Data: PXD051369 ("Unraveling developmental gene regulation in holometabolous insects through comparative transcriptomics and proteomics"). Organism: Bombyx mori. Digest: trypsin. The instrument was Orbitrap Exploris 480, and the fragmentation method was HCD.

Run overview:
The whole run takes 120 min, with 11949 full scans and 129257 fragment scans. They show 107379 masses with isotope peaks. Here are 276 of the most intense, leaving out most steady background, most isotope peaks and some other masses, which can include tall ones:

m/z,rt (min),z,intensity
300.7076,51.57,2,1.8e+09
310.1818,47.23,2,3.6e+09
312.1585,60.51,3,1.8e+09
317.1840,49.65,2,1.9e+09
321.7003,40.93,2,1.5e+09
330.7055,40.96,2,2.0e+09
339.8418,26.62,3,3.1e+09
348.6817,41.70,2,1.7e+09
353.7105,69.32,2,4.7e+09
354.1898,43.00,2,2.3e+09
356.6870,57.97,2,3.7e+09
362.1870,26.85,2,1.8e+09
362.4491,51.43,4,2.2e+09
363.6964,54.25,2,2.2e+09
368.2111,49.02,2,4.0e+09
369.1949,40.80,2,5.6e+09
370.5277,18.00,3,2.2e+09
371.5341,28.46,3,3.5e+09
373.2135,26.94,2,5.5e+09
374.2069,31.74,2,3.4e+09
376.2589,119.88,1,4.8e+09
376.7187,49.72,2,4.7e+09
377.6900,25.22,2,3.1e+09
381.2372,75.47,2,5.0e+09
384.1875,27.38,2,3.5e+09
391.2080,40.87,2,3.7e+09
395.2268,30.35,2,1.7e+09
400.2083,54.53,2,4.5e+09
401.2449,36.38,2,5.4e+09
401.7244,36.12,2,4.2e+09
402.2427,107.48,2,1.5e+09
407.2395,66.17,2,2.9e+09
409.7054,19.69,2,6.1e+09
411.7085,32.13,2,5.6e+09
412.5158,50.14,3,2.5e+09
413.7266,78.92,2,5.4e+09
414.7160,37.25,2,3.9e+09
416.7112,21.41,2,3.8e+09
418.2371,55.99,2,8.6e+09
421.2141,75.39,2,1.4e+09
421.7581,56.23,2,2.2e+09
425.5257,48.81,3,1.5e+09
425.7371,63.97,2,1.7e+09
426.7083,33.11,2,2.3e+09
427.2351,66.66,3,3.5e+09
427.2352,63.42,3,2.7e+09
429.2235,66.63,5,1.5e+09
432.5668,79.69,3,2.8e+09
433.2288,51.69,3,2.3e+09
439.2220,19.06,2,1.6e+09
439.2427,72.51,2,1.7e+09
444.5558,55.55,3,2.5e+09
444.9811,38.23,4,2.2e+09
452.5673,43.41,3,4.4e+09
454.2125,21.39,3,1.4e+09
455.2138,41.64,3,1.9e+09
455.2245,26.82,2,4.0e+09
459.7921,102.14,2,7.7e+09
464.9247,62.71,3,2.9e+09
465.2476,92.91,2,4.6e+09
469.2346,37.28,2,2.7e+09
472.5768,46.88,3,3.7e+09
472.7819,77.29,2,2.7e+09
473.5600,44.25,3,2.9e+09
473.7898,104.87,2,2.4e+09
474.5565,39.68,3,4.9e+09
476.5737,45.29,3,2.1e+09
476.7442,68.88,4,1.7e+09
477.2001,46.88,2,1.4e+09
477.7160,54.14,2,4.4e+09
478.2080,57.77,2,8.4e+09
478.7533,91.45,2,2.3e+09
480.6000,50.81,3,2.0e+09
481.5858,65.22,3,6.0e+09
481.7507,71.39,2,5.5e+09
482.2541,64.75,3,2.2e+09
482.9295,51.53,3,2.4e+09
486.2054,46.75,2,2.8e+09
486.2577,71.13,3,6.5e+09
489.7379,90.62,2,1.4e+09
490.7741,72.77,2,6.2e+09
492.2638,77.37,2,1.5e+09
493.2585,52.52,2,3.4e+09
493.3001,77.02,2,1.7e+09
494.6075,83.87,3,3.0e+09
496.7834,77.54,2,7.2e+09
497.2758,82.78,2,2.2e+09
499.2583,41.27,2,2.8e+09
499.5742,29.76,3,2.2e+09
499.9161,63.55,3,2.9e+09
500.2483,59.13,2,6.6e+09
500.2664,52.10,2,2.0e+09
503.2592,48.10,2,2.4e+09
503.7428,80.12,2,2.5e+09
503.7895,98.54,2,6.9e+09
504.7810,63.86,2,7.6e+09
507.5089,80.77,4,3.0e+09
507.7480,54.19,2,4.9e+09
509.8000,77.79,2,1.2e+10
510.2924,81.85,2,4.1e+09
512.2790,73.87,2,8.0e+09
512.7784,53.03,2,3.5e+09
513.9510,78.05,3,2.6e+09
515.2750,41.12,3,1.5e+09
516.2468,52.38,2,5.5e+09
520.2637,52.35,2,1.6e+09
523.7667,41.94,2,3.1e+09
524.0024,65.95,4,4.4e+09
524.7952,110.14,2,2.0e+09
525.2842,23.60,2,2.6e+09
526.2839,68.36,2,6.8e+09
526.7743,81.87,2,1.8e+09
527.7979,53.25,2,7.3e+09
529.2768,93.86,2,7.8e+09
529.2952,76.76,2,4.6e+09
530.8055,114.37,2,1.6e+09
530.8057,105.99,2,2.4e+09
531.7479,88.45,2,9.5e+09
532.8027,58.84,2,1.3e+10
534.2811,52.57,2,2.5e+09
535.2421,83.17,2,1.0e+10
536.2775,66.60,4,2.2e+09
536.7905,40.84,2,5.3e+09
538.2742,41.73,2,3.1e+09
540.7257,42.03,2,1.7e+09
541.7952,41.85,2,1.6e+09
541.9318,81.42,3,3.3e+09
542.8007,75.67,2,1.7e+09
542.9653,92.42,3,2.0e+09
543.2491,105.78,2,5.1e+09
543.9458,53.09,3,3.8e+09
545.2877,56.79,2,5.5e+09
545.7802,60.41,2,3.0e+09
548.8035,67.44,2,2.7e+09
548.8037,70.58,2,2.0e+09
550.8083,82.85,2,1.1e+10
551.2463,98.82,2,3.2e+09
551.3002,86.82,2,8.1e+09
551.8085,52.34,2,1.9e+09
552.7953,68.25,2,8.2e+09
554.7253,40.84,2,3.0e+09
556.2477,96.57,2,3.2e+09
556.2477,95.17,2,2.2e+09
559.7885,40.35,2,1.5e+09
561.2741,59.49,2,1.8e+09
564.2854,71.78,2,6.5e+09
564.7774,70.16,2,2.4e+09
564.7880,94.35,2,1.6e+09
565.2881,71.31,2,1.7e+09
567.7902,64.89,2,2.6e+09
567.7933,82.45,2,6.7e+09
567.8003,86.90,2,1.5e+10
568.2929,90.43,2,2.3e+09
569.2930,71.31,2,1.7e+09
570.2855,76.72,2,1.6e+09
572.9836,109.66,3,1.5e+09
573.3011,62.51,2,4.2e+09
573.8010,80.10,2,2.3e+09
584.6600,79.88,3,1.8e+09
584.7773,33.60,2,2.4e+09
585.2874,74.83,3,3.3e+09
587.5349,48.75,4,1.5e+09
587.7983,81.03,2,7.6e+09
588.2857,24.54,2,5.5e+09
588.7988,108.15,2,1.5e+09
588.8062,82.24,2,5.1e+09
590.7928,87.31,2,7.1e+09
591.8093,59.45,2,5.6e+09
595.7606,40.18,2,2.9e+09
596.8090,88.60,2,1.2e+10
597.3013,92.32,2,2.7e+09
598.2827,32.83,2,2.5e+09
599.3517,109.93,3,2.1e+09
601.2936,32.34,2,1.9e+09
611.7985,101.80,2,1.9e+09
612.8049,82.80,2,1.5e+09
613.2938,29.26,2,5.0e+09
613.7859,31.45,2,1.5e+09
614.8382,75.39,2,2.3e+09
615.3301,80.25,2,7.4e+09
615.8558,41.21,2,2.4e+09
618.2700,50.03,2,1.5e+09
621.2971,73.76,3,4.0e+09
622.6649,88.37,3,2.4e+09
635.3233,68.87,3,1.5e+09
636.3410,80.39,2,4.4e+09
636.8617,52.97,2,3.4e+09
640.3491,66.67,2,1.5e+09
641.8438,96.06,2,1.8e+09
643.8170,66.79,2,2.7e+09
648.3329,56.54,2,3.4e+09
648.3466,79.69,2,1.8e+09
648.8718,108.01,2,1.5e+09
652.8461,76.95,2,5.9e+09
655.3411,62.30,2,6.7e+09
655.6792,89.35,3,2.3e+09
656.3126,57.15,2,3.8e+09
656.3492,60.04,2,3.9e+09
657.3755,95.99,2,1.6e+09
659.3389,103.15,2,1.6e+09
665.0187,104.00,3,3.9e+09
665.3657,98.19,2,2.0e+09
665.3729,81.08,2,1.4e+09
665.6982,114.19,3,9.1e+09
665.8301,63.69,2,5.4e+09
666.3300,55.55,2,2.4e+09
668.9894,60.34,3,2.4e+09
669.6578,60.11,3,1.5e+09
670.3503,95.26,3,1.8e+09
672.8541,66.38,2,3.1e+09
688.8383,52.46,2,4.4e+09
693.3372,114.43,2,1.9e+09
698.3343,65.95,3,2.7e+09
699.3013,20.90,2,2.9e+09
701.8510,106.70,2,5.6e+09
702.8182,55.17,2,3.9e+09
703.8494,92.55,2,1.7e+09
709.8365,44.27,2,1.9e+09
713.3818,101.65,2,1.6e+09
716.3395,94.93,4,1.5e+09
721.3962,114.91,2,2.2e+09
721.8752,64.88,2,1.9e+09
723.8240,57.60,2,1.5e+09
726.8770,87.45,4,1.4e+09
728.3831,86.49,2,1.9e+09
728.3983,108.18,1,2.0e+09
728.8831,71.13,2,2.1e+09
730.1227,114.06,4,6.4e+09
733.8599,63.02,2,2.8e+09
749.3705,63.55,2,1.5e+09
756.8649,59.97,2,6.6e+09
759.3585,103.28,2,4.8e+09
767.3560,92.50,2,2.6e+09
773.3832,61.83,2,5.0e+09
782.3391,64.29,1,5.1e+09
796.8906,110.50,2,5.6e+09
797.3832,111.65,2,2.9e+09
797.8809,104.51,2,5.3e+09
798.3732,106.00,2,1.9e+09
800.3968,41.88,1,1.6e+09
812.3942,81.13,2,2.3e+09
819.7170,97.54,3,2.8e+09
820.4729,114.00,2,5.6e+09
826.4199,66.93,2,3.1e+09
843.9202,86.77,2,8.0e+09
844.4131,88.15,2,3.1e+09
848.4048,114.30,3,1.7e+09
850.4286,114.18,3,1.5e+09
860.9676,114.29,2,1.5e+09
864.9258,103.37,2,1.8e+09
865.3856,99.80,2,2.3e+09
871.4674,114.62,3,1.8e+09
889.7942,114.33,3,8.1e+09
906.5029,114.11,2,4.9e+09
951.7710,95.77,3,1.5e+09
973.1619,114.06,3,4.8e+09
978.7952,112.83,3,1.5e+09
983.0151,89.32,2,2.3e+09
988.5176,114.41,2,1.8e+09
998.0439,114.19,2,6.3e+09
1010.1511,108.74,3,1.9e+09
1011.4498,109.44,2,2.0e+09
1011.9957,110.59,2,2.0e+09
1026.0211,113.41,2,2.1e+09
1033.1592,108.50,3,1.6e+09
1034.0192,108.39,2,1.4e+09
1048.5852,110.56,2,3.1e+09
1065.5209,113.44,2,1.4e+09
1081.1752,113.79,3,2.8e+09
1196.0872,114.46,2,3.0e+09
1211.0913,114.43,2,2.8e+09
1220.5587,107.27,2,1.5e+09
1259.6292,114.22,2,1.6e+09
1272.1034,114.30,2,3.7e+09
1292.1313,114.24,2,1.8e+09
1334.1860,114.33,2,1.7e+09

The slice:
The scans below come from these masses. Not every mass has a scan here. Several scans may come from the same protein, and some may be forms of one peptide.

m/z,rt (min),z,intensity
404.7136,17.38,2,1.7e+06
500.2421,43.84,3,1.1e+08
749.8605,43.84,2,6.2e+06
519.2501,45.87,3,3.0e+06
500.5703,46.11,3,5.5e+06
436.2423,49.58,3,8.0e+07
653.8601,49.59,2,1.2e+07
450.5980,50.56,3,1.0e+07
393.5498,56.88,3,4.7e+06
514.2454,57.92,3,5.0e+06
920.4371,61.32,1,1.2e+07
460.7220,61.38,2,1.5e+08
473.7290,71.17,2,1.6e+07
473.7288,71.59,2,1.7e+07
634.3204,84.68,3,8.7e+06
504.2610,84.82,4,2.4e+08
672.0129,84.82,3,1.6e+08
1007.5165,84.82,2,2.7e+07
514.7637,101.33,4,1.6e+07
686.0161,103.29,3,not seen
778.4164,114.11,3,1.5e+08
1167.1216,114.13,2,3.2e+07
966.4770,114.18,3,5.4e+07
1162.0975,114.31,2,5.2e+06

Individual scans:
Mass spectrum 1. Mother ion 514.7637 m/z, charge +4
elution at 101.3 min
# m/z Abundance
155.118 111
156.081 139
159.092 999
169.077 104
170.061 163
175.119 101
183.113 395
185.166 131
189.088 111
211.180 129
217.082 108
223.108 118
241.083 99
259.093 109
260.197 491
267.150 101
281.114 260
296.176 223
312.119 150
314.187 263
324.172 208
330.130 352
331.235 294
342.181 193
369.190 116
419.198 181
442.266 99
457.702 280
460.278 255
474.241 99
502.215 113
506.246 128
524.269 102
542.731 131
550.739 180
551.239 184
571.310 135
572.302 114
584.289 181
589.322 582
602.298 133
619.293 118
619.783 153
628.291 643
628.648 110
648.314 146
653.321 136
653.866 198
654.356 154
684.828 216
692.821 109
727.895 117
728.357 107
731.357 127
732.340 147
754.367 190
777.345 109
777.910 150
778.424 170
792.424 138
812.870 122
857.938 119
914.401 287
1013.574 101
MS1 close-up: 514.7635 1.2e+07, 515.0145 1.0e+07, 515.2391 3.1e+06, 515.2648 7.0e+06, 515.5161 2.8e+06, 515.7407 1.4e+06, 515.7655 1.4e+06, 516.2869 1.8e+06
Explained peaks:
| m/z | ion |
|---|---|
| 260.20 | y2 |
| 331.24 | y3 |
| 460.28 | y4 |
| 589.32 | y5 |
| 653.87 | y11++ |
| 777.91 | y13++ |
| 857.94 | y14++ |
| 572.30 | y14+++ |
| 342.18 | b2 |
| 502.22 | b3 |
| 628.29 | b9++ |
| 419.20 | b9+++ |
| 684.83 | b10++ |
| 442.27 | y4-H2O |
| 571.31 | y5-H2O |
| 324.17 | b2-H2O |
| 619.29 | b9-H2O++ |
| 619.78 | b9-NH3++ |
| 314.19 | a2 |
| 241.08 | internal-EE-H2O |
| 259.09 | internal-EE |
| 312.12 | internal-EEA-H2O |
| 330.13 | internal-EEA |
| 369.19 | internal-RPD |
| 506.25 | internal-HRPD |
| 159.09 | immonium W |
Proposed sequence: [Acetyl]-LWC[Carbamidomethyl]TFHRPDLVEEAIK
Confidence: moderate
Source protein: NADP-dependent oxidoreductase domain-containing protein (A0A8R2ALZ1), if the peptide is right

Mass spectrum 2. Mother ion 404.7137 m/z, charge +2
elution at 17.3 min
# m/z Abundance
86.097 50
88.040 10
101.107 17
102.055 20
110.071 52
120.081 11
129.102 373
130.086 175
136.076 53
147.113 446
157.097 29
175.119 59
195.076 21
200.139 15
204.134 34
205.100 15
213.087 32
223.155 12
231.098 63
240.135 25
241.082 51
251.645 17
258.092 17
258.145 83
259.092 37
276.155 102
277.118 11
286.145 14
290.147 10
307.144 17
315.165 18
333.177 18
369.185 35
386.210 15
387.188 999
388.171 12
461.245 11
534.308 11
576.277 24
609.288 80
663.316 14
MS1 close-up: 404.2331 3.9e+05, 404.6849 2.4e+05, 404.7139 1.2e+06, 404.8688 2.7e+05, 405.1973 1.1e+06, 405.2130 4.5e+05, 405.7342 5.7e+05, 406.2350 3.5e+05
Explained peaks:
| m/z | ion |
|---|---|
| 147.11 | y1 |
| 204.13 | y2 |
| 333.18 | y3 |
| 609.29 | y5 |
| 200.14 | b2 |
| 129.10 | y1-H2O |
| 130.09 | y1-NH3 |
| 315.17 | y3-H2O |
| 101.11 | immonium K |
| 102.06 | immonium E |
| 120.08 | immonium F |
Proposed sequence: AKFEEGK
Confidence: low
Source protein: NADP-dependent oxidoreductase domain-containing protein (A0A8R2ALZ1), if the peptide is right

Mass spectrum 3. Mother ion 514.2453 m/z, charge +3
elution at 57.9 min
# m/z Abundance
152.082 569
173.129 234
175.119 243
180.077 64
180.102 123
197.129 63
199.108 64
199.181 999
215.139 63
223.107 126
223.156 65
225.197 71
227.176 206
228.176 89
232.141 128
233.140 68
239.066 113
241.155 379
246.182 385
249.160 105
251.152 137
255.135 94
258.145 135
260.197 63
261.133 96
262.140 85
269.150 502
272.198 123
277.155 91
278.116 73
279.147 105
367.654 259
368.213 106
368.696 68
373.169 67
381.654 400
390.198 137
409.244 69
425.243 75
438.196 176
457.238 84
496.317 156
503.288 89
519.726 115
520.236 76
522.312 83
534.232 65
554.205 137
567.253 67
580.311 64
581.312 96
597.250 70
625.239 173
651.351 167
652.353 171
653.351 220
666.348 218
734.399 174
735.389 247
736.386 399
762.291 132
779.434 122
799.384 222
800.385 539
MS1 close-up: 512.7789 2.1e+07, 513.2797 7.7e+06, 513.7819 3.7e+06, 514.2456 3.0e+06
Explained peaks:
| m/z | ion |
|---|---|
| 390.20 | y3 |
| 503.29 | y4 |
| 666.35 | y5 |
| 779.43 | y6 |
| 180.08 | b1 |
| 279.15 | b2 |
| 554.21 | b4 |
| 625.24 | b5 |
| 762.29 | b6 |
| 381.65 | b6++ |
| 438.20 | b7++ |
| 519.73 | b8++ |
| 258.15 | y2-H2O |
| 373.17 | y3-NH3 |
| 261.13 | b2-H2O |
| 567.25 | b9-H2O++ |
| 152.08 | a1 |
| 251.15 | a2 |
| 597.25 | a5 |
Proposed sequence: [Acetyl]-HVDC[Carbamidomethyl]AHIYLNEK
Confidence: moderate
Source protein: NADP-dependent oxidoreductase domain-containing protein (A0A8R2ALZ1), if the peptide is right

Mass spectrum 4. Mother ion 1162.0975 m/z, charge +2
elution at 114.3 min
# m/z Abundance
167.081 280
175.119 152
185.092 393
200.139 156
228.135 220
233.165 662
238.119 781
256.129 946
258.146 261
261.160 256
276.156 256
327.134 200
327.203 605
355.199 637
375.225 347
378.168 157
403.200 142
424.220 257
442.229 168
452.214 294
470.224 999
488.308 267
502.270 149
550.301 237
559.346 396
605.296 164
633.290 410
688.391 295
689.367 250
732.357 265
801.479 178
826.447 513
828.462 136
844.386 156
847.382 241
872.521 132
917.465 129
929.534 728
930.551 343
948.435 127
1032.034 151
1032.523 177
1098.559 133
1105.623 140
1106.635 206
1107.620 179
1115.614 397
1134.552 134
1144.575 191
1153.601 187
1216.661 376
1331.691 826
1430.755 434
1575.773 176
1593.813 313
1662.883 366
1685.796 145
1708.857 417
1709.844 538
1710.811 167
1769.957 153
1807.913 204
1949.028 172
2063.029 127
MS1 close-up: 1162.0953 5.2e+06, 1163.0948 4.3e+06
Explained peaks:
| m/z | ion |
|---|---|
| 276.16 | y2 |
| 375.23 | y3 |
| 488.31 | y4 |
| 559.35 | y5 |
| 688.39 | y6 |
| 801.48 | y7 |
| 872.52 | y8 |
| 929.53 | y9 |
| 1115.61 | y10 |
| 1216.66 | y11 |
| 1331.69 | y12 |
| 1430.76 | y13 |
| 1593.81 | y14 |
| 1708.86 | y15 |
| 1807.91 | y16 |
| 2063.03 | y19 |
| 1032.03 | y19++ |
| 261.16 | b2 |
| 258.15 | y2-H2O |
| 233.17 | a2 |
| 238.12 | internal-PSA-H2O |
| 256.13 | internal-PSA |
| 355.20 | internal-PSAV |
| 378.17 | internal-VDY |
| 470.22 | internal-PSAVD |
| 633.29 | internal-PSAVDY |
Proposed sequence: FIPSAVDYVDTWGALEALVEK
Confidence: very high
Source protein: NADP-dependent oxidoreductase domain-containing protein (A0A8R2ALZ1)

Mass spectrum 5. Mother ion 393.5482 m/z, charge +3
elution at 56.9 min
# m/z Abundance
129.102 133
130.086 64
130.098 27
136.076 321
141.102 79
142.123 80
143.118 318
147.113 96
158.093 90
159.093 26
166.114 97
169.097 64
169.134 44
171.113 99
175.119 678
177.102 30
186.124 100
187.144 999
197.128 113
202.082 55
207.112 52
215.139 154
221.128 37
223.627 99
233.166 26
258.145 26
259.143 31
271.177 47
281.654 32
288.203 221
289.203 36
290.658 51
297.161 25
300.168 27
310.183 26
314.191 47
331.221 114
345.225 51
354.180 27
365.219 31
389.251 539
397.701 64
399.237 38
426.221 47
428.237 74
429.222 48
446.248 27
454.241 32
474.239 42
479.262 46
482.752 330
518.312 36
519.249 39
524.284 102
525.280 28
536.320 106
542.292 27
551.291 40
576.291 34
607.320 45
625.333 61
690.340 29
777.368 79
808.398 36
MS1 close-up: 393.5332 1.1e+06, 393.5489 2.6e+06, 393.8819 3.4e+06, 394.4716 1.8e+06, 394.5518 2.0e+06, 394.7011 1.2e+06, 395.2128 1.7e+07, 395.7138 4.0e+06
Explained peaks:
| m/z | ion |
|---|---|
| 175.12 | y1 |
| 331.22 | y2 |
| 166.11 | y2++ |
| 446.25 | y3 |
| 223.63 | y3++ |
| 297.16 | y4++ |
| 354.18 | y5++ |
| 397.70 | y6++ |
| 454.24 | y7++ |
| 482.75 | y8++ |
| 215.14 | b2 |
| 158.09 | y1-NH3 |
| 314.19 | y2-NH3 |
| 428.24 | y3-H2O |
| 429.22 | y3-NH3 |
| 576.29 | y4-NH3 |
| 777.37 | y6-NH3 |
| 474.24 | y8-NH3++ |
| 197.13 | b2-H2O |
| 187.14 | a2 |
| 143.12 | internal-IG-CO |
| 171.11 | internal-IG |
| 202.08 | internal-SN |
| 258.15 | internal-GLS |
Proposed sequence: TIGLSNFN[Deamidated]RR
Confidence: very high
Source protein: NADP-dependent oxidoreductase domain-containing protein (A0A8R2ALZ1)

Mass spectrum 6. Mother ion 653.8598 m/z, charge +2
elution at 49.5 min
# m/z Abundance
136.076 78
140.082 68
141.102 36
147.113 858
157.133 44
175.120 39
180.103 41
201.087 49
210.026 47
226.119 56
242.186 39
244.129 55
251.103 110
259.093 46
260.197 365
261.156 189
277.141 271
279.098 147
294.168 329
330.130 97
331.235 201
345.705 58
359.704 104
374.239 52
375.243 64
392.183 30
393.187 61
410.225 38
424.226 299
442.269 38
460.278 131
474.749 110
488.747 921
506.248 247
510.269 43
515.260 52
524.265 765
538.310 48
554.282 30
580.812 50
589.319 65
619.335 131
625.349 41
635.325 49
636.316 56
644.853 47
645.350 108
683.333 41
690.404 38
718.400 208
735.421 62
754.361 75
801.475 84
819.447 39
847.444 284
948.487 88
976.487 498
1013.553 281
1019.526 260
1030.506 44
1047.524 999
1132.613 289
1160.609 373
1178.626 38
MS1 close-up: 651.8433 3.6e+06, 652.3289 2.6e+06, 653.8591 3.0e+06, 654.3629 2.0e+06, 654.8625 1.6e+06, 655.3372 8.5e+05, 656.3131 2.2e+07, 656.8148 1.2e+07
Explained peaks:
| m/z | ion |
|---|---|
| 147.11 | y1 |
| 260.20 | y2 |
| 331.24 | y3 |
| 460.28 | y4 |
| 589.32 | y5 |
| 801.48 | y7 |
| 1013.55 | y9 |
| 294.17 | b2 |
| 506.25 | b4 |
| 619.34 | b5 |
| 718.40 | b6 |
| 359.70 | b6++ |
| 847.44 | b7 |
| 424.23 | b7++ |
| 976.49 | b8 |
| 488.75 | b8++ |
| 1047.52 | b9 |
| 524.27 | b9++ |
| 1160.61 | b10 |
| 580.81 | b10++ |
| 242.19 | y2-H2O |
| 442.27 | y4-H2O |
| 277.14 | b2-NH3 |
| 1030.51 | b9-NH3 |
| 515.26 | b9-H2O++ |
| 690.40 | a6 |
| 819.45 | a7 |
| 948.49 | a8 |
| 1019.53 | a9 |
| 1132.61 | a10 |
| 644.85 | precursor-H2O++ |
| 645.35 | precursor-NH3++ |
| 201.09 | internal-EA |
| 259.09 | internal-EE |
| 330.13 | internal-EEA |
| 554.28 | internal-PDLVE |
Proposed sequence: HRPDLVEEAIK
Confidence: very high
Source protein: NADP-dependent oxidoreductase domain-containing protein (A0A8R2ALZ1)

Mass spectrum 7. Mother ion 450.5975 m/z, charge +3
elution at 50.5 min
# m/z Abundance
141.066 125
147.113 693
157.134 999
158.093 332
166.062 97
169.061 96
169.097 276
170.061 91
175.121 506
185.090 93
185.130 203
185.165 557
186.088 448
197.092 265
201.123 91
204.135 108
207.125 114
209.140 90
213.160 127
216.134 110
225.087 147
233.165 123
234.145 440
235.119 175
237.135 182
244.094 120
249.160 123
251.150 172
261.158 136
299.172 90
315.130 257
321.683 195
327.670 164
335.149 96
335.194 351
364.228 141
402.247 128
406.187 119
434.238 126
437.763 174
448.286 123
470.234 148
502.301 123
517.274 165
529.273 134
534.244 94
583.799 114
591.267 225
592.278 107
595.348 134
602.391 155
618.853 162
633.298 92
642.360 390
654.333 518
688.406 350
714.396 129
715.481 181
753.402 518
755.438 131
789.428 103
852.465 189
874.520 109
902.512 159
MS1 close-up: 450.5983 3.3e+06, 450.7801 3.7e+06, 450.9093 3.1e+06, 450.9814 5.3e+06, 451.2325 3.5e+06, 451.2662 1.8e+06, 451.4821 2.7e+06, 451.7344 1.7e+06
Explained peaks:
| m/z | ion |
|---|---|
| 147.11 | y1 |
| 234.15 | y2 |
| 335.19 | y3 |
| 595.35 | y5 |
| 618.85 | y10++ |
| 642.36 | b5 |
| 321.68 | b5++ |
| 755.44 | b6 |
| 902.51 | b7 |
| 216.13 | y2-H2O |
| 874.52 | a7 |
| 529.27 | internal-KRED |
Proposed sequence: IKREDIFITSK
Confidence: high
Source protein: NADP-dependent oxidoreductase domain-containing protein (A0A8R2ALZ1)
Apparently also in the isolation window: AIANEVVHDNIR (3+), giving y1 175.12, b2 185.13, y3 402.25, y4 517.27, y5 654.33, y6 753.40

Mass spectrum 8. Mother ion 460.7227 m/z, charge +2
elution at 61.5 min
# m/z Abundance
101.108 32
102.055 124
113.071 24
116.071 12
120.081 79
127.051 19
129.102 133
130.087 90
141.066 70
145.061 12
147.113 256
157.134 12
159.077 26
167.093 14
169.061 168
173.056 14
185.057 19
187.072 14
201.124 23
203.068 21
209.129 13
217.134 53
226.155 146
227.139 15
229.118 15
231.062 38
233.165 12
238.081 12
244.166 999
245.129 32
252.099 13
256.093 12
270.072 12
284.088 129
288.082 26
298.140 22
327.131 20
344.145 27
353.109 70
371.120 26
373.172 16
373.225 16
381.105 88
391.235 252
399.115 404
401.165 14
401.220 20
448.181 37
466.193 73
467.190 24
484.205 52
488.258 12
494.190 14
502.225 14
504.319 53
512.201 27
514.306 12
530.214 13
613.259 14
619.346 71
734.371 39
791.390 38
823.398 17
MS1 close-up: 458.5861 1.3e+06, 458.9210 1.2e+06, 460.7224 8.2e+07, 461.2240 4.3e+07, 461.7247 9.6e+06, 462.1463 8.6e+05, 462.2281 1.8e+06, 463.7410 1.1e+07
Explained peaks:
| m/z | ion |
|---|---|
| 147.11 | y1 |
| 244.17 | y2 |
| 391.24 | y3 |
| 504.32 | y4 |
| 619.35 | y5 |
| 734.37 | y6 |
| 791.39 | y7 |
| 187.07 | b2 |
| 530.21 | b5 |
| 129.10 | y1-H2O |
| 130.09 | y1-NH3 |
| 226.16 | y2-H2O |
| 227.14 | y2-NH3 |
| 373.23 | y3-H2O |
| 169.06 | b2-H2O |
| 284.09 | b3-H2O |
| 399.12 | b4-H2O |
| 512.20 | b5-H2O |
| 102.06 | a1 |
| 159.08 | a2 |
| 145.06 | internal-GD-CO |
| 173.06 | internal-GD |
| 201.12 | internal-DL-CO |
| 203.07 | internal-DD-CO |
| 217.13 | internal-FP-CO |
| 229.12 | internal-DL |
| 231.06 | internal-DD |
| 245.13 | internal-FP |
| 288.08 | internal-GDD |
| 344.15 | internal-DDL |
| 401.17 | internal-GDDL |
| 101.11 | immonium K |
| 120.08 | immonium F |
Proposed sequence: EGDDLFPK
Confidence: very high
Source protein: NADP-dependent oxidoreductase domain-containing protein (A0A8R2ALZ1)

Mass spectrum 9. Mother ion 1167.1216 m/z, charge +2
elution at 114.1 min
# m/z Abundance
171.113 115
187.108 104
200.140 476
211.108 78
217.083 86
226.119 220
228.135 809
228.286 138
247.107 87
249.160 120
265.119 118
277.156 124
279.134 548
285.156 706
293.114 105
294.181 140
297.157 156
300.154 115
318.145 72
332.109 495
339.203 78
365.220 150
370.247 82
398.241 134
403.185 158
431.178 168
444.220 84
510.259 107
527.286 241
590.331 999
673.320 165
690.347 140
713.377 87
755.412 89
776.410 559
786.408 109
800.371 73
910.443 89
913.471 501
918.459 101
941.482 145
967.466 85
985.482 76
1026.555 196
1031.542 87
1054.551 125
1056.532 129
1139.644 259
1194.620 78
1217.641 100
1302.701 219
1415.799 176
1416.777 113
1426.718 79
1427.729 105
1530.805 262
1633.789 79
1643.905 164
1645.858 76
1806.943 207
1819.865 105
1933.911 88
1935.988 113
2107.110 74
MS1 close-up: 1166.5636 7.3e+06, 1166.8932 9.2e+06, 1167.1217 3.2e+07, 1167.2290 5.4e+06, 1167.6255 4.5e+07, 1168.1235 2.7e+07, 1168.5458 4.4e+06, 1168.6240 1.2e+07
Explained peaks:
| m/z | ion |
|---|---|
| 294.18 | y2 |
| 365.22 | y3 |
| 590.33 | y5 |
| 776.41 | y6 |
| 913.47 | y7 |
| 1026.56 | y8 |
| 1139.64 | y9 |
| 1302.70 | y10 |
| 1530.81 | y12 |
| 1643.91 | y13 |
| 1935.99 | y15 |
| 228.14 | b2 |
| 285.16 | b3 |
| 398.24 | b4 |
| 527.29 | b5 |
| 690.35 | b6 |
| 918.46 | b8 |
| 1031.54 | b9 |
| 277.16 | y2-NH3 |
| 211.11 | b2-NH3 |
| 510.26 | b5-NH3 |
| 673.32 | b6-NH3 |
| 786.41 | b7-NH3 |
| 200.14 | a2 |
| 370.25 | a4 |
| 171.11 | internal-LG |
| 226.12 | internal-PQ |
| 265.12 | internal-EY-CO |
| 293.11 | internal-EY |
| 297.16 | internal-PQA |
| 300.15 | internal-GLE |
Proposed sequence: NLGLEYLDLYLIHWPQAFK
Confidence: very high
Source protein: NADP-dependent oxidoreductase domain-containing protein (A0A8R2ALZ1)

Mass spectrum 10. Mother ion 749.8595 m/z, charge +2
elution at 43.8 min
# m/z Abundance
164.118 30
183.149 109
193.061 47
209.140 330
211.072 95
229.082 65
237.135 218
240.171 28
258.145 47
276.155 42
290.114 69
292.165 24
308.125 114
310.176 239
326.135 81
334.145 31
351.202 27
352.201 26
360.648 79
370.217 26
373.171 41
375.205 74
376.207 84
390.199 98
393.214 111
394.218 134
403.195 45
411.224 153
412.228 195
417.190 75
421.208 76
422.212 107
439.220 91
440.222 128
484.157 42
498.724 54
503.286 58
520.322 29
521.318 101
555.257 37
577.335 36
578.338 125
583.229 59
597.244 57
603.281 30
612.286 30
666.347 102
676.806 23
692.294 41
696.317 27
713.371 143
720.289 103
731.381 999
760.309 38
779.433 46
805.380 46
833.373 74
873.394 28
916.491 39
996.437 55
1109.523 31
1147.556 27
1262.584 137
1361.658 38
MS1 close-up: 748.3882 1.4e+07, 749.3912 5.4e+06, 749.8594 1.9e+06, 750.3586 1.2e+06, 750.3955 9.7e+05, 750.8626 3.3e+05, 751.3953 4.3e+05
Explained peaks:
| m/z | ion |
|---|---|
| 276.16 | y2 |
| 390.20 | y3 |
| 503.29 | y4 |
| 666.35 | y5 |
| 779.43 | y6 |
| 916.49 | y7 |
| 1147.56 | y9 |
| 1262.58 | y10 |
| 1361.66 | y11 |
| 237.14 | b2 |
| 583.23 | b5 |
| 720.29 | b6 |
| 360.65 | b6++ |
| 833.37 | b7 |
| 417.19 | b7++ |
| 996.44 | b8 |
| 498.72 | b8++ |
| 1109.52 | b9 |
| 612.29 | b10++ |
| 676.81 | b11++ |
| 258.15 | y2-H2O |
| 373.17 | y3-NH3 |
| 603.28 | b10-H2O++ |
| 209.14 | a2 |
| 692.29 | a6 |
| 805.38 | a7 |
Proposed sequence: HVDC[Carbamidomethyl]AHIYLNEK
Confidence: very high
Source protein: NADP-dependent oxidoreductase domain-containing protein (A0A8R2ALZ1)

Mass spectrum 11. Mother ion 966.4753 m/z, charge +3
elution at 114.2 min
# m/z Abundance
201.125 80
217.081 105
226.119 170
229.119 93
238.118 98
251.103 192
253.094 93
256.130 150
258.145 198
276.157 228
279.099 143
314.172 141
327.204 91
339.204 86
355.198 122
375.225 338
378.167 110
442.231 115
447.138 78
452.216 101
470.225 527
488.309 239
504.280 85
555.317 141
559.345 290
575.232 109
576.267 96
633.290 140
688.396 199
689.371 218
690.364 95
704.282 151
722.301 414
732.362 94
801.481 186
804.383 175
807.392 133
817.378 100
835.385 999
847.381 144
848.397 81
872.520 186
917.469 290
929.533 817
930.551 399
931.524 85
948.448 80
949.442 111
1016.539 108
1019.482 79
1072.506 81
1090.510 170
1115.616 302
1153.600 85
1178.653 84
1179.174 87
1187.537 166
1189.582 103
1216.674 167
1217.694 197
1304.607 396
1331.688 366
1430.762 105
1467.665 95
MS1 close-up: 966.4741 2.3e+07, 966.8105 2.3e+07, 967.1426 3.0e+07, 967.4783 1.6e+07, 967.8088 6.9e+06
Against scan 4, this peptide measures about 574.22 Da heavier. Recurring here: that scan's y6, y7, y8, y9, y10, y11, y12 and y13. Moved by the same mass: that scan's b2 to 835.39 (b7 here).
Explained peaks:
| m/z | ion |
|---|---|
| 276.16 | y2 |
| 375.23 | y3 |
| 488.31 | y4 |
| 559.35 | y5 |
| 688.40 | y6 |
| 801.48 | y7 |
| 872.52 | y8 |
| 929.53 | y9 |
| 1115.62 | y10 |
| 1216.67 | y11 |
| 1331.69 | y12 |
| 1430.76 | y13 |
| 447.14 | b4 |
| 575.23 | b5 |
| 722.30 | b6 |
| 835.39 | b7 |
| 1019.48 | b9 |
| 1090.51 | b10 |
| 1189.58 | b11 |
| 1304.61 | b12 |
| 1467.67 | b13 |
| 258.15 | y2-H2O |
| 1153.60 | y21-NH3++ |
| 704.28 | b6-H2O |
| 817.38 | b7-H2O |
| 1072.51 | b10-H2O |
| 807.39 | a7 |
| 201.13 | internal-VE-CO |
| 229.12 | internal-VE |
| 238.12 | internal-PSA-H2O |
| 251.10 | internal-DY-CO |
| 256.13 | internal-PSA |
| 279.10 | internal-DY |
| 314.17 | internal-ALE |
| 355.20 | internal-PSAV |
| 378.17 | internal-VDY |
| 470.23 | internal-PSAVD |
| 504.28 | internal-DKFI |
| 633.29 | internal-PSAVDY |
Proposed sequence: DSEDKFIPSAVDYVDTWGALEALVEK
Confidence: very high
Source protein: NADP-dependent oxidoreductase domain-containing protein (A0A8R2ALZ1)

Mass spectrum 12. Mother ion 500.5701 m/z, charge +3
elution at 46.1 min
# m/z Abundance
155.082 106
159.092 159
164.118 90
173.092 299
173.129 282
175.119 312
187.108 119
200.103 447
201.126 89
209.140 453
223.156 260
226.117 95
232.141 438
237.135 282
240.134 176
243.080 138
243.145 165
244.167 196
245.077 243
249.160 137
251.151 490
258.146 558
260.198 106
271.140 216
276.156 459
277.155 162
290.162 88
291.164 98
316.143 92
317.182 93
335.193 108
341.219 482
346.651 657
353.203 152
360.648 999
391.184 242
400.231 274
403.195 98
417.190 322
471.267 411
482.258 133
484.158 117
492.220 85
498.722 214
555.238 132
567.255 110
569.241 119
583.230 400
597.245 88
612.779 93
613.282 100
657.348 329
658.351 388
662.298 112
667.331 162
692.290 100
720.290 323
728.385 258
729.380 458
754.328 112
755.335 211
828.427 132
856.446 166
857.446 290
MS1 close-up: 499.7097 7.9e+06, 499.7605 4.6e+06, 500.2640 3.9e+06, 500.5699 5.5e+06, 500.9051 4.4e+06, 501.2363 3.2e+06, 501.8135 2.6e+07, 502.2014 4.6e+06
Against scan 10, this peptide measures about 0.98 Da heavier. The peaks in common include scan 10's b2, b5, b6, b6++, b7++, b8++ and y2. Moved by the same mass, divided by the ion's charge: that scan's b10++ to 612.78, y3 to 391.18, y5 to 667.33.
Explained peaks:
| m/z | ion |
|---|---|
| 276.16 | y2 |
| 391.18 | y3 |
| 667.33 | y5 |
| 237.14 | b2 |
| 583.23 | b5 |
| 720.29 | b6 |
| 360.65 | b6++ |
| 417.19 | b7++ |
| 498.72 | b8++ |
| 612.78 | b10++ |
| 258.15 | y2-H2O |
| 209.14 | a2 |
| 555.24 | a5 |
| 692.29 | a6 |
| 484.16 | internal-DC[Carbamidomethyl]AH |
| 613.28 | b10++ isotope |
Proposed sequence: HVDC[Carbamidomethyl]AHIYLN[Deamidated]EK
Confidence: very high
Source protein: NADP-dependent oxidoreductase domain-containing protein (A0A8R2ALZ1)

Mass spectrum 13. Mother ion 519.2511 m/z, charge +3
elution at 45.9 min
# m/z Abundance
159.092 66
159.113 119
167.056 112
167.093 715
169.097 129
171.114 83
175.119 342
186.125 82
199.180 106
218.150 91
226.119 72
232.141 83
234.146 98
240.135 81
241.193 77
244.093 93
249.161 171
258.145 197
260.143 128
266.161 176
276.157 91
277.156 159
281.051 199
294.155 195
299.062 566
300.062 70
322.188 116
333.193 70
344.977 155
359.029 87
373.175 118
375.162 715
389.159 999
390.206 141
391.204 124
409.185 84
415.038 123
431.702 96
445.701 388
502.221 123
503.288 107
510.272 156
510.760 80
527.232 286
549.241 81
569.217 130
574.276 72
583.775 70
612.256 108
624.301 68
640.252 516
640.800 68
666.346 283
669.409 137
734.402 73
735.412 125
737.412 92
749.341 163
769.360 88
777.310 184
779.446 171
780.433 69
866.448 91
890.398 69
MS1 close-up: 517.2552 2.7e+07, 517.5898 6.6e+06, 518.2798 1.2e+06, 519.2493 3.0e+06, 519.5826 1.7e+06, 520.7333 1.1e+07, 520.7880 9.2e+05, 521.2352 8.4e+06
Compared with scan 10, this peptide measures about 57.03 Da heavier. Recurring here: scan 10's y2, y4 and y5. Shifted by that mass, divided by the ion's charge: that scan's b2 to 294.16, b5 to 640.25, b6 to 777.31, b6++ to 389.16, b7 to 890.40.
Explained peaks:
| m/z | ion |
|---|---|
| 276.16 | y2 |
| 503.29 | y4 |
| 666.35 | y5 |
| 574.28 | y9++ |
| 294.16 | b2 |
| 409.19 | b3 |
| 569.22 | b4 |
| 640.25 | b5 |
| 777.31 | b6 |
| 389.16 | b6++ |
| 890.40 | b7 |
| 445.70 | b7++ |
| 527.23 | b8++ |
| 583.78 | b9++ |
| 640.80 | b10++ |
| 258.15 | y2-H2O |
| 373.18 | y3-NH3 |
| 167.09 | a1 |
| 266.16 | a2 |
| 612.26 | a5 |
| 244.09 | internal-NE |
| 249.16 | internal-IY-CO |
| 277.16 | internal-IY |
| 322.19 | internal-AHI |
Proposed sequence: H[Carbamidomethyl]VDC[Carbamidomethyl]AHIYLNEK
Confidence: moderate
Other possibilities: [Carbamidomethyl]-HVDC[Carbamidomethyl]AHIYLNEK - very low
Source protein: NADP-dependent oxidoreductase domain-containing protein (A0A8R2ALZ1), if the peptide is right

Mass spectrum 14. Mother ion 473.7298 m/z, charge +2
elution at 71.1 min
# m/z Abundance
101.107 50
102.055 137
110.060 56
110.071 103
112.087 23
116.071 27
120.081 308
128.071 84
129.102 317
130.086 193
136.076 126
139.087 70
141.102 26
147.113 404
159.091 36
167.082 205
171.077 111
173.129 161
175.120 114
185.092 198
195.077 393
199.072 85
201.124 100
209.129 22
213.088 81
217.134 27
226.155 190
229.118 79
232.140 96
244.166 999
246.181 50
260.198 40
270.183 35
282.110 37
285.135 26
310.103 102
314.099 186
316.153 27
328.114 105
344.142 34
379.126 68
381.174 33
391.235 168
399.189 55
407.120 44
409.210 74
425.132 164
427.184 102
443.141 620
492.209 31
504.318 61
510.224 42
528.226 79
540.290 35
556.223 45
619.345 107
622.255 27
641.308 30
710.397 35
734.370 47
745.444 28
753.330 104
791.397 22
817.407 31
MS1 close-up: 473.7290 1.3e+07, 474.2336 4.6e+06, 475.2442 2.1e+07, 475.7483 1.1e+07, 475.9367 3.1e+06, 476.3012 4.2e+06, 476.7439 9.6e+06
Against scan 8, the neutral mass is about 26.01 Da heavier. Shared peaks include that scan's y1, y2, y3, y4, y5, y6 and y7. Shifted by that mass: scan 8's b2 to 213.09, b5 to 556.22.
Explained peaks:
| m/z | ion |
|---|---|
| 147.11 | y1 |
| 244.17 | y2 |
| 391.24 | y3 |
| 504.32 | y4 |
| 619.35 | y5 |
| 734.37 | y6 |
| 791.40 | y7 |
| 213.09 | b2 |
| 328.11 | b3 |
| 443.14 | b4 |
| 556.22 | b5 |
| 129.10 | y1-H2O |
| 130.09 | y1-NH3 |
| 226.16 | y2-H2O |
| 195.08 | b2-H2O |
| 310.10 | b3-H2O |
| 425.13 | b4-H2O |
| 128.07 | a1 |
| 185.09 | a2 |
| 201.12 | internal-DL-CO |
| 229.12 | internal-DL |
| 101.11 | immonium K |
| 102.06 | immonium E |
| 120.08 | immonium F |
Proposed sequence: [Delta:H(2)C(2)]-EGDDLFPK
Confidence: high
Source protein: NADP-dependent oxidoreductase domain-containing protein (A0A8R2ALZ1)

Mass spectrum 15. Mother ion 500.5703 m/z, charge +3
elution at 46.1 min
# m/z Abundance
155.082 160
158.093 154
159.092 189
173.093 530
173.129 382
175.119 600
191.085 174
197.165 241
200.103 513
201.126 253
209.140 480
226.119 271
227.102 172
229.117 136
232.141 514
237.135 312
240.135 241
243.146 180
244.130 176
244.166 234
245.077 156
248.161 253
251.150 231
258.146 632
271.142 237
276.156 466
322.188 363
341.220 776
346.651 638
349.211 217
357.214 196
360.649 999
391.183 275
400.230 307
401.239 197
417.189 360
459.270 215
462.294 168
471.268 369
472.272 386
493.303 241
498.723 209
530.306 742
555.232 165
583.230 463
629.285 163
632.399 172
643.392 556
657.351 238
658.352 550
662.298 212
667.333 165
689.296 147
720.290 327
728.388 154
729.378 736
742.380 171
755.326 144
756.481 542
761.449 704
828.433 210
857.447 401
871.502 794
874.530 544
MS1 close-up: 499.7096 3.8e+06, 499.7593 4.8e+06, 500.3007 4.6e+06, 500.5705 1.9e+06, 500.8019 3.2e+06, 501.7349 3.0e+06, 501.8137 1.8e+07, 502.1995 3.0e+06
The same precursor as scan 12 and at about the same time. The peaks in common include that scan's b5, b6, b6++, b7++, b8++, y2, y3 and y5.
Explained peaks:
| m/z | ion |
|---|---|
| 276.16 | y2 |
| 391.18 | y3 |
| 667.33 | y5 |
| 237.14 | b2 |
| 583.23 | b5 |
| 720.29 | b6 |
| 360.65 | b6++ |
| 417.19 | b7++ |
| 498.72 | b8++ |
| 258.15 | y2-H2O |
| 209.14 | a2 |
| 555.23 | a5 |
| 322.19 | internal-AHI |
Proposed sequence: HVDC[Carbamidomethyl]AHIYLN[Deamidated]EK
Confidence: very high
Source protein: NADP-dependent oxidoreductase domain-containing protein (A0A8R2ALZ1)

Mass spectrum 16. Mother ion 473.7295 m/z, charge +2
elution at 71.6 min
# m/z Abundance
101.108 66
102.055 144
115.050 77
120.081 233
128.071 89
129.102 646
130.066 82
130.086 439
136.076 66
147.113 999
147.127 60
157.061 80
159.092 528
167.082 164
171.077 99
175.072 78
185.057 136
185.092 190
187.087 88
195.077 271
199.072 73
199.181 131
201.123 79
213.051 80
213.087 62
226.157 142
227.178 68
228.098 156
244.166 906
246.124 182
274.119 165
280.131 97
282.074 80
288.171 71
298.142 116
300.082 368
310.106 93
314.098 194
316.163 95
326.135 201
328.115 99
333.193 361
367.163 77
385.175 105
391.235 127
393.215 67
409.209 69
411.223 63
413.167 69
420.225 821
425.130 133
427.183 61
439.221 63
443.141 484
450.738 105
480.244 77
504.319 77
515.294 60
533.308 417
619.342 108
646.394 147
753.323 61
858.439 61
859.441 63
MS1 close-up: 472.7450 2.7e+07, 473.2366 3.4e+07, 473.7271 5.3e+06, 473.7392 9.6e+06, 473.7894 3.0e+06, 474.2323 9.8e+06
The same precursor as scan 14. Shared peaks include that scan's b2, b3, b4, y1, y2, y3, y4 and y5.
Explained peaks:
| m/z | ion |
|---|---|
| 147.11 | y1 |
| 244.17 | y2 |
| 391.24 | y3 |
| 504.32 | y4 |
| 619.34 | y5 |
| 213.09 | b2 |
| 328.12 | b3 |
| 443.14 | b4 |
| 129.10 | y1-H2O |
| 130.09 | y1-NH3 |
| 226.16 | y2-H2O |
| 195.08 | b2-H2O |
| 310.11 | b3-H2O |
| 425.13 | b4-H2O |
| 128.07 | a1 |
| 185.09 | a2 |
| 101.11 | immonium K |
| 102.06 | immonium E |
| 120.08 | immonium F |
Proposed sequence: [Delta:H(2)C(2)]-EGDDLFPK
Confidence: moderate
Source protein: NADP-dependent oxidoreductase domain-containing protein (A0A8R2ALZ1), if the peptide is right

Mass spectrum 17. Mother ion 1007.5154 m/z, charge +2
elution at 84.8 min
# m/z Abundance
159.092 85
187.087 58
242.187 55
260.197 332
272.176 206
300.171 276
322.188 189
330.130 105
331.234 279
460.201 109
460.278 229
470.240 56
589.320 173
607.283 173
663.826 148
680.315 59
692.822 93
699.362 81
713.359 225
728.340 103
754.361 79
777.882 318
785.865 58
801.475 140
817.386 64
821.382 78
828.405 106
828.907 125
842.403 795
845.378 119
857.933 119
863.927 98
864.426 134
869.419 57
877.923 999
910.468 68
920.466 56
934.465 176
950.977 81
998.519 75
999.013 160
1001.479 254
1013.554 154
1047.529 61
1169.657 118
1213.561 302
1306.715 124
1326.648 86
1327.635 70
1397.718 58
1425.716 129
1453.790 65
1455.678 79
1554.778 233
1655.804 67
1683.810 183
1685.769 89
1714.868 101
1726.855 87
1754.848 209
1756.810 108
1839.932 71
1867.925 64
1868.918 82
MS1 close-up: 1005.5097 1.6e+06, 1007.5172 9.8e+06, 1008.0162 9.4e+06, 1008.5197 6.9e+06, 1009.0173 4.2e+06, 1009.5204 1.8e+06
Against scan 6, this peptide measures about 707.31 Da heavier. The peaks in common include that scan's y2, y3, y4, y5, y7 and y9. Moved by the same mass, divided by the ion's charge: scan 6's b2 to 1001.48 (b7 here), b4 to 1213.56 (b9 here), b5 to 1326.65 (b10 here), b6 to 1425.72 (b11 here), b6++ to 713.36 (b11++ here).
Explained peaks:
| m/z | ion |
|---|---|
| 260.20 | y2 |
| 331.23 | y3 |
| 460.28 | y4 |
| 589.32 | y5 |
| 801.48 | y7 |
| 1013.55 | y9 |
| 1169.66 | y10 |
| 1306.72 | y11 |
| 1453.79 | y12 |
| 1714.87 | y14 |
| 857.93 | y14++ |
| 950.98 | y15++ |
| 300.17 | b2 |
| 460.20 | b3 |
| 845.38 | b6 |
| 1001.48 | b7 |
| 1213.56 | b9 |
| 607.28 | b9++ |
| 1326.65 | b10 |
| 663.83 | b10++ |
| 1425.72 | b11 |
| 713.36 | b11++ |
| 777.88 | b12++ |
| 1683.81 | b13 |
| 842.40 | b13++ |
| 1754.85 | b14 |
| 877.92 | b14++ |
| 1867.93 | b15 |
| 934.47 | b15++ |
| 242.19 | y2-H2O |
| 272.18 | a2 |
| 817.39 | a6 |
| 1397.72 | a11 |
| 1655.80 | a13 |
| 1839.93 | a15 |
| 998.52 | precursor-H2O++ |
| 999.01 | precursor-NH3++ |
| 330.13 | internal-EEA |
| 159.09 | immonium W |
| 1868.92 | b15 isotope |
Proposed sequence: LWC[Carbamidomethyl]TFHRPDLVEEAIK
Confidence: very high
Source protein: NADP-dependent oxidoreductase domain-containing protein (A0A8R2ALZ1)

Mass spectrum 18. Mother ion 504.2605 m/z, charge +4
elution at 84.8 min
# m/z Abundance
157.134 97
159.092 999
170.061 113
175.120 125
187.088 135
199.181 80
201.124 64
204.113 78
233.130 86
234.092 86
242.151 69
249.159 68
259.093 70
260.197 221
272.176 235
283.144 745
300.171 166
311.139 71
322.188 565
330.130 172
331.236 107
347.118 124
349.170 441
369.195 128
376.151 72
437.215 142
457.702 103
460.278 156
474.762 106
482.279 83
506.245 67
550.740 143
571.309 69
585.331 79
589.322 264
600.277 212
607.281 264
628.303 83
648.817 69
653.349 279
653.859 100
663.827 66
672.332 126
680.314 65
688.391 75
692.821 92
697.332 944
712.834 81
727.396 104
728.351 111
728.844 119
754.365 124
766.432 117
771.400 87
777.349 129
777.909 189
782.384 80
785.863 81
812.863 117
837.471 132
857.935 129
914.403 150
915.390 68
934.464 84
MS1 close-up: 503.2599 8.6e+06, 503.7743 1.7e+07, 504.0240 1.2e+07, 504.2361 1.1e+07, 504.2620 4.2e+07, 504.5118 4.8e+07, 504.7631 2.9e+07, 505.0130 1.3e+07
Same neutral mass as scan 17, at another charge and at about the same time. The peaks in common include that scan's b9++, b10++, b15++, y2, y3, y4, y5 and y14++.
Explained peaks:
| m/z | ion |
|---|---|
| 260.20 | y2 |
| 331.24 | y3 |
| 460.28 | y4 |
| 589.32 | y5 |
| 688.39 | y6 |
| 585.33 | y10++ |
| 653.86 | y11++ |
| 727.40 | y12++ |
| 857.94 | y14++ |
| 300.17 | b2 |
| 607.28 | b9++ |
| 663.83 | b10++ |
| 934.46 | b15++ |
| 571.31 | y5-H2O |
| 272.18 | a2 |
| 330.13 | internal-EEA |
| 506.25 | internal-HRPD |
| 159.09 | immonium W |
Proposed sequence: LWC[Carbamidomethyl]TFHRPDLVEEAIK
Confidence: very high
Source protein: NADP-dependent oxidoreductase domain-containing protein (A0A8R2ALZ1)

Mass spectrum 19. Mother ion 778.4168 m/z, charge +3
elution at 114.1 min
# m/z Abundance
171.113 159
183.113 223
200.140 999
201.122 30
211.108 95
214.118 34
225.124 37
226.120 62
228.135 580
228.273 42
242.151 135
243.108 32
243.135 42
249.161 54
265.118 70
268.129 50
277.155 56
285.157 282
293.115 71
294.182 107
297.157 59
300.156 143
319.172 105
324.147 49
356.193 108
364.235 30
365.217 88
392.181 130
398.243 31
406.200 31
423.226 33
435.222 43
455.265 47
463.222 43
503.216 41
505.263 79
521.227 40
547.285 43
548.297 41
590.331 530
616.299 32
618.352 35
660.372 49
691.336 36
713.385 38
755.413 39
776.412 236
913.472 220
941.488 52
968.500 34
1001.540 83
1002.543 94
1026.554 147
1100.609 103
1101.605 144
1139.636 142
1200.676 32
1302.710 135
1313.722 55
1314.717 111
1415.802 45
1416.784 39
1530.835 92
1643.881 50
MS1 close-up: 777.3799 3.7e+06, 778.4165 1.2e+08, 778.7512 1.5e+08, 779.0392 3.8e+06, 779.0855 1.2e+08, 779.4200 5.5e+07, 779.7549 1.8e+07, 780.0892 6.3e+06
Same neutral mass as scan 9, at another charge and at about the same time. The peaks in common include scan 9's y5, y6, y7, y8, y9, y10, y12 and y13.
Explained peaks:
| m/z | ion |
|---|---|
| 294.18 | y2 |
| 365.22 | y3 |
| 183.11 | y3++ |
| 590.33 | y5 |
| 776.41 | y6 |
| 913.47 | y7 |
| 1026.55 | y8 |
| 1139.64 | y9 |
| 1302.71 | y10 |
| 1415.80 | y11 |
| 1530.84 | y12 |
| 1643.88 | y13 |
| 968.50 | y15++ |
| 228.14 | b2 |
| 285.16 | b3 |
| 398.24 | b4 |
| 277.16 | y2-NH3 |
| 505.26 | y8-NH3++ |
| 211.11 | b2-NH3 |
| 268.13 | b3-NH3 |
| 200.14 | a2 |
| 171.11 | internal-LG |
| 225.12 | internal-LE-H2O |
| 226.12 | internal-PQ |
| 243.14 | internal-LE |
| 265.12 | internal-EY-CO |
| 293.12 | internal-EY |
| 297.16 | internal-PQA |
| 300.16 | internal-GLE |
| 324.15 | internal-HW |
| 364.24 | internal-LIH |
| 392.18 | internal-YLD |
| 406.20 | internal-LEY |
| 463.22 | internal-GLEY |
| 521.23 | internal-EYLD |
Proposed sequence: NLGLEYLDLYLIHWPQAFK
Confidence: very high
Source protein: NADP-dependent oxidoreductase domain-containing protein (A0A8R2ALZ1)

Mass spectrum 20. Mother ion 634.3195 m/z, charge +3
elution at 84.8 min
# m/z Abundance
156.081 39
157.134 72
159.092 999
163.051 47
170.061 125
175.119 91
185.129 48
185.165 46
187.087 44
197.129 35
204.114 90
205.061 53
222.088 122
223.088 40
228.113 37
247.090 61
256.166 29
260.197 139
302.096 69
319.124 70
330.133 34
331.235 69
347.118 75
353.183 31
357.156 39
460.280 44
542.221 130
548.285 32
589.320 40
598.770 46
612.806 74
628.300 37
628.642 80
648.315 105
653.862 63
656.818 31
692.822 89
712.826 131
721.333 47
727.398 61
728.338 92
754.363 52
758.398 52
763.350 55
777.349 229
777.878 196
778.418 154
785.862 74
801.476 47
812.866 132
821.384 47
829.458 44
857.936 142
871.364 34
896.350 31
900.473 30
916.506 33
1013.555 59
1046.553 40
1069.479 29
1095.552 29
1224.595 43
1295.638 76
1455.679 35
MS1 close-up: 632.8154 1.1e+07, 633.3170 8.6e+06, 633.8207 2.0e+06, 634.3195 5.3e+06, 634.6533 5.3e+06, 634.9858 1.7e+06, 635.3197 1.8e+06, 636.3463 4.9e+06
Against scan 18, the neutral mass is about 113.08 Da lighter. The peaks in common include that scan's y2, y3, y4, y5, y11++, y12++ and y14++.
Explained peaks:
| m/z | ion |
|---|---|
| 260.20 | y2 |
| 331.24 | y3 |
| 460.28 | y4 |
| 589.32 | y5 |
| 801.48 | y7 |
| 916.51 | y8 |
| 1013.56 | y9 |
| 653.86 | y11++ |
| 727.40 | y12++ |
| 857.94 | y14++ |
| 347.12 | b2 |
| 656.82 | b10++ |
| 721.33 | b11++ |
| 785.86 | b12++ |
| 821.38 | b13++ |
| 871.36 | b6-NH3 |
| 598.77 | b9-NH3++ |
| 712.83 | b11-NH3++ |
| 777.35 | b12-NH3++ |
| 812.87 | b13-NH3++ |
| 319.12 | a2 |
| 628.64 | precursor-NH3+++ |
| 157.13 | internal-AI-CO |
| 185.13 | internal-AI |
| 330.13 | internal-EEA |
| 159.09 | immonium W |
Proposed sequence: WC[Carbamidomethyl]TFHRPDLVEEAIK
Confidence: very high
Source protein: NADP-dependent oxidoreductase domain-containing protein (A0A8R2ALZ1)

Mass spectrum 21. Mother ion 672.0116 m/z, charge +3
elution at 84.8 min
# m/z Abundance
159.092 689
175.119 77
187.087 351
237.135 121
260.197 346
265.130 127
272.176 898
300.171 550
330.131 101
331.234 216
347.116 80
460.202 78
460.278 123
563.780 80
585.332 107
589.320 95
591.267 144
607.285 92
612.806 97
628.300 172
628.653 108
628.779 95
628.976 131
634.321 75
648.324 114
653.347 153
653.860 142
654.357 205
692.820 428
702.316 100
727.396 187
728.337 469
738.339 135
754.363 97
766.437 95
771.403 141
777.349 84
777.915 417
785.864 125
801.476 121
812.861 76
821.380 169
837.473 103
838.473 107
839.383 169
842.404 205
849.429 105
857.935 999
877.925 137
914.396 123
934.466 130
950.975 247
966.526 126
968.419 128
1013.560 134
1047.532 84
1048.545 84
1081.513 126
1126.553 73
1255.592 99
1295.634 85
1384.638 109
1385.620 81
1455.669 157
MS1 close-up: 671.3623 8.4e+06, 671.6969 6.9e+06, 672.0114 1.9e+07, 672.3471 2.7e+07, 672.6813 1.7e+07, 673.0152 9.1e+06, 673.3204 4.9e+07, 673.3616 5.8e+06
Same neutral mass as scan 18, in a different charge state and at about the same time. Shared peaks include that scan's y2, y3, y4, y5, y10++, y11++, y12++ and y14++.
Explained peaks:
| m/z | ion |
|---|---|
| 260.20 | y2 |
| 331.23 | y3 |
| 460.28 | y4 |
| 589.32 | y5 |
| 801.48 | y7 |
| 1013.56 | y9 |
| 585.33 | y10++ |
| 653.86 | y11++ |
| 727.40 | y12++ |
| 777.92 | y13++ |
| 857.94 | y14++ |
| 950.98 | y15++ |
| 634.32 | y15+++ |
| 300.17 | b2 |
| 460.20 | b3 |
| 607.29 | b9++ |
| 842.40 | b13++ |
| 877.93 | b14++ |
| 934.47 | b15++ |
| 849.43 | y14-NH3++ |
| 1081.51 | b8-NH3 |
| 272.18 | a2 |
| 330.13 | internal-EEA |
| 347.12 | internal-WC[Carbamidomethyl] |
| 159.09 | immonium W |
| 654.36 | y11++ isotope |
Proposed sequence: LWC[Carbamidomethyl]TFHRPDLVEEAIK
Confidence: very high
Source protein: NADP-dependent oxidoreductase domain-containing protein (A0A8R2ALZ1)

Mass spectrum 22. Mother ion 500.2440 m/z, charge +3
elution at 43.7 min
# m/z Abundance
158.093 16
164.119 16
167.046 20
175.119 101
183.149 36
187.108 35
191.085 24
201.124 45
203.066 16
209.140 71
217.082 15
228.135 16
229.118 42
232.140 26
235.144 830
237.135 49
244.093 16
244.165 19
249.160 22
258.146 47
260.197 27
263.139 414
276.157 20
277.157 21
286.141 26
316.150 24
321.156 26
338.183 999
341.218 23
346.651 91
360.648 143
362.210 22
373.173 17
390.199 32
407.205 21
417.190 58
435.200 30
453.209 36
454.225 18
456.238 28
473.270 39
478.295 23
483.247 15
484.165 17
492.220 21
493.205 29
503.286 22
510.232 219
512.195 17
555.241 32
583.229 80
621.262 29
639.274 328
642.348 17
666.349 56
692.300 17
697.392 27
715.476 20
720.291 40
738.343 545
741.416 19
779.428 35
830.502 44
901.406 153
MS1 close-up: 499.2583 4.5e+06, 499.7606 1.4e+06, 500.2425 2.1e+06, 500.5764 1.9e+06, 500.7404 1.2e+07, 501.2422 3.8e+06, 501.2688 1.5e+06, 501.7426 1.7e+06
The same neutral mass as scan 10, in a different charge state and at about the same time. Shared peaks include that scan's b6, b6++, b7++, y2, y3, y4, y5 and y6.
Explained peaks:
| m/z | ion |
|---|---|
| 276.16 | y2 |
| 390.20 | y3 |
| 503.29 | y4 |
| 666.35 | y5 |
| 779.43 | y6 |
| 237.14 | b2 |
| 512.20 | b4 |
| 583.23 | b5 |
| 720.29 | b6 |
| 360.65 | b6++ |
| 417.19 | b7++ |
| 258.15 | y2-H2O |
| 373.17 | y3-NH3 |
| 209.14 | a2 |
Proposed sequence: HVDC[Carbamidomethyl]AHIYLNEK
Confidence: high
Source protein: NADP-dependent oxidoreductase domain-containing protein (A0A8R2ALZ1)

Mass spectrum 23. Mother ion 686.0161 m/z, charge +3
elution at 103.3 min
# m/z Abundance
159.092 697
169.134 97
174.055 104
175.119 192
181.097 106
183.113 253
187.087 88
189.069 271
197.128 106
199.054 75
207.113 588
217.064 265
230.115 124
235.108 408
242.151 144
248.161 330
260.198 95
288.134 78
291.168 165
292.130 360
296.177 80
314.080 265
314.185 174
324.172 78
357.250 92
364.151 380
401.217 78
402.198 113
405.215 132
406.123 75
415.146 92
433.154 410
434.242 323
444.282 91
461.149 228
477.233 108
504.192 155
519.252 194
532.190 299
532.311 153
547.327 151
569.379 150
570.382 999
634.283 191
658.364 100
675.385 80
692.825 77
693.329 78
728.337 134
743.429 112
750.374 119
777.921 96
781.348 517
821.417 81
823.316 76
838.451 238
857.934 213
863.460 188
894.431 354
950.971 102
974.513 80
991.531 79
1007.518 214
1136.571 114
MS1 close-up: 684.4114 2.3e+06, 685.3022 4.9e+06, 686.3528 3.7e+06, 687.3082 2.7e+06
Explained peaks:
| m/z | ion |
|---|---|
| 260.20 | y2 |
| 777.92 | y13++ |
| 857.93 | y14++ |
| 950.97 | y15++ |
| 324.17 | b2-H2O |
| 314.19 | a2 |
| 159.09 | immonium W |
Proposed sequence: [Acetyl]-LWC[Carbamidomethyl]TFHRPDLVEEAIK
Confidence: very low
Source protein: NADP-dependent oxidoreductase domain-containing protein (A0A8R2ALZ1), if the peptide is right

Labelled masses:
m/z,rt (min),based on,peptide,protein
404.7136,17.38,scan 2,AKFEEGK (only a guess),"NADP-dependent oxidoreductase domain-containing protein (A0A8R2ALZ1), if the peptide is right"
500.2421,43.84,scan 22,HVDC[Carbamidomethyl]AHIYLNEK,NADP-dependent oxidoreductase domain-containing protein (A0A8R2ALZ1)
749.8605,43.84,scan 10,HVDC[Carbamidomethyl]AHIYLNEK,NADP-dependent oxidoreductase domain-containing protein (A0A8R2ALZ1)
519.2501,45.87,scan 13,H[Carbamidomethyl]VDC[Carbamidomethyl]AHIYLNEK (uncertain),"NADP-dependent oxidoreductase domain-containing protein (A0A8R2ALZ1), if the peptide is right"
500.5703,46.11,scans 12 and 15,HVDC[Carbamidomethyl]AHIYLN[Deamidated]EK,NADP-dependent oxidoreductase domain-containing protein (A0A8R2ALZ1)
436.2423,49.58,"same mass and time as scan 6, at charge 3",HRPDLVEEAIK,NADP-dependent oxidoreductase domain-containing protein (A0A8R2ALZ1)
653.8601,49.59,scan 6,HRPDLVEEAIK,NADP-dependent oxidoreductase domain-containing protein (A0A8R2ALZ1)
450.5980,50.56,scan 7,IKREDIFITSK,NADP-dependent oxidoreductase domain-containing protein (A0A8R2ALZ1)
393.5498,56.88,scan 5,TIGLSNFN[Deamidated]RR,NADP-dependent oxidoreductase domain-containing protein (A0A8R2ALZ1)
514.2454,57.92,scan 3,[Acetyl]-HVDC[Carbamidomethyl]AHIYLNEK (uncertain),"NADP-dependent oxidoreductase domain-containing protein (A0A8R2ALZ1), if the peptide is right"
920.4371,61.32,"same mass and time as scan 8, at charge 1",EGDDLFPK,NADP-dependent oxidoreductase domain-containing protein (A0A8R2ALZ1)
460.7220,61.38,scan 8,EGDDLFPK,NADP-dependent oxidoreductase domain-containing protein (A0A8R2ALZ1)
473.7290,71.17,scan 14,[Delta:H(2)C(2)]-EGDDLFPK,NADP-dependent oxidoreductase domain-containing protein (A0A8R2ALZ1)
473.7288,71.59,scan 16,[Delta:H(2)C(2)]-EGDDLFPK (uncertain),"NADP-dependent oxidoreductase domain-containing protein (A0A8R2ALZ1), if the peptide is right"
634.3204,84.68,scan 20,WC[Carbamidomethyl]TFHRPDLVEEAIK,NADP-dependent oxidoreductase domain-containing protein (A0A8R2ALZ1)
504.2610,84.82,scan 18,LWC[Carbamidomethyl]TFHRPDLVEEAIK,NADP-dependent oxidoreductase domain-containing protein (A0A8R2ALZ1)
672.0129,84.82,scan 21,LWC[Carbamidomethyl]TFHRPDLVEEAIK,NADP-dependent oxidoreductase domain-containing protein (A0A8R2ALZ1)
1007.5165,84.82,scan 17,LWC[Carbamidomethyl]TFHRPDLVEEAIK,NADP-dependent oxidoreductase domain-containing protein (A0A8R2ALZ1)
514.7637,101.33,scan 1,[Acetyl]-LWC[Carbamidomethyl]TFHRPDLVEEAIK (uncertain),"NADP-dependent oxidoreductase domain-containing protein (A0A8R2ALZ1), if the peptide is right"
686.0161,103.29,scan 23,[Acetyl]-LWC[Carbamidomethyl]TFHRPDLVEEAIK (only a guess),"NADP-dependent oxidoreductase domain-containing protein (A0A8R2ALZ1), if the peptide is right"
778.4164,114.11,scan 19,NLGLEYLDLYLIHWPQAFK,NADP-dependent oxidoreductase domain-containing protein (A0A8R2ALZ1)
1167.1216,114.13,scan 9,NLGLEYLDLYLIHWPQAFK,NADP-dependent oxidoreductase domain-containing protein (A0A8R2ALZ1)
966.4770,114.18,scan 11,DSEDKFIPSAVDYVDTWGALEALVEK,NADP-dependent oxidoreductase domain-containing protein (A0A8R2ALZ1)
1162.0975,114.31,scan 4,FIPSAVDYVDTWGALEALVEK,NADP-dependent oxidoreductase domain-containing protein (A0A8R2ALZ1)

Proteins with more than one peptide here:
- Scans 4, 5, 6, 7, 8, 9, 10, 11, 12, 14, 15, 17, 18, 19, 20, 21 and 22: 10 peptides of NADP-dependent oxidoreductase domain-containing protein (A0A8R2ALZ1). These scans cover residues 44-55, 70-96, 101-153 and 158-167 of its 315 residues. Scans 1, 2, 3, 13, 16 and 23 may belong here too.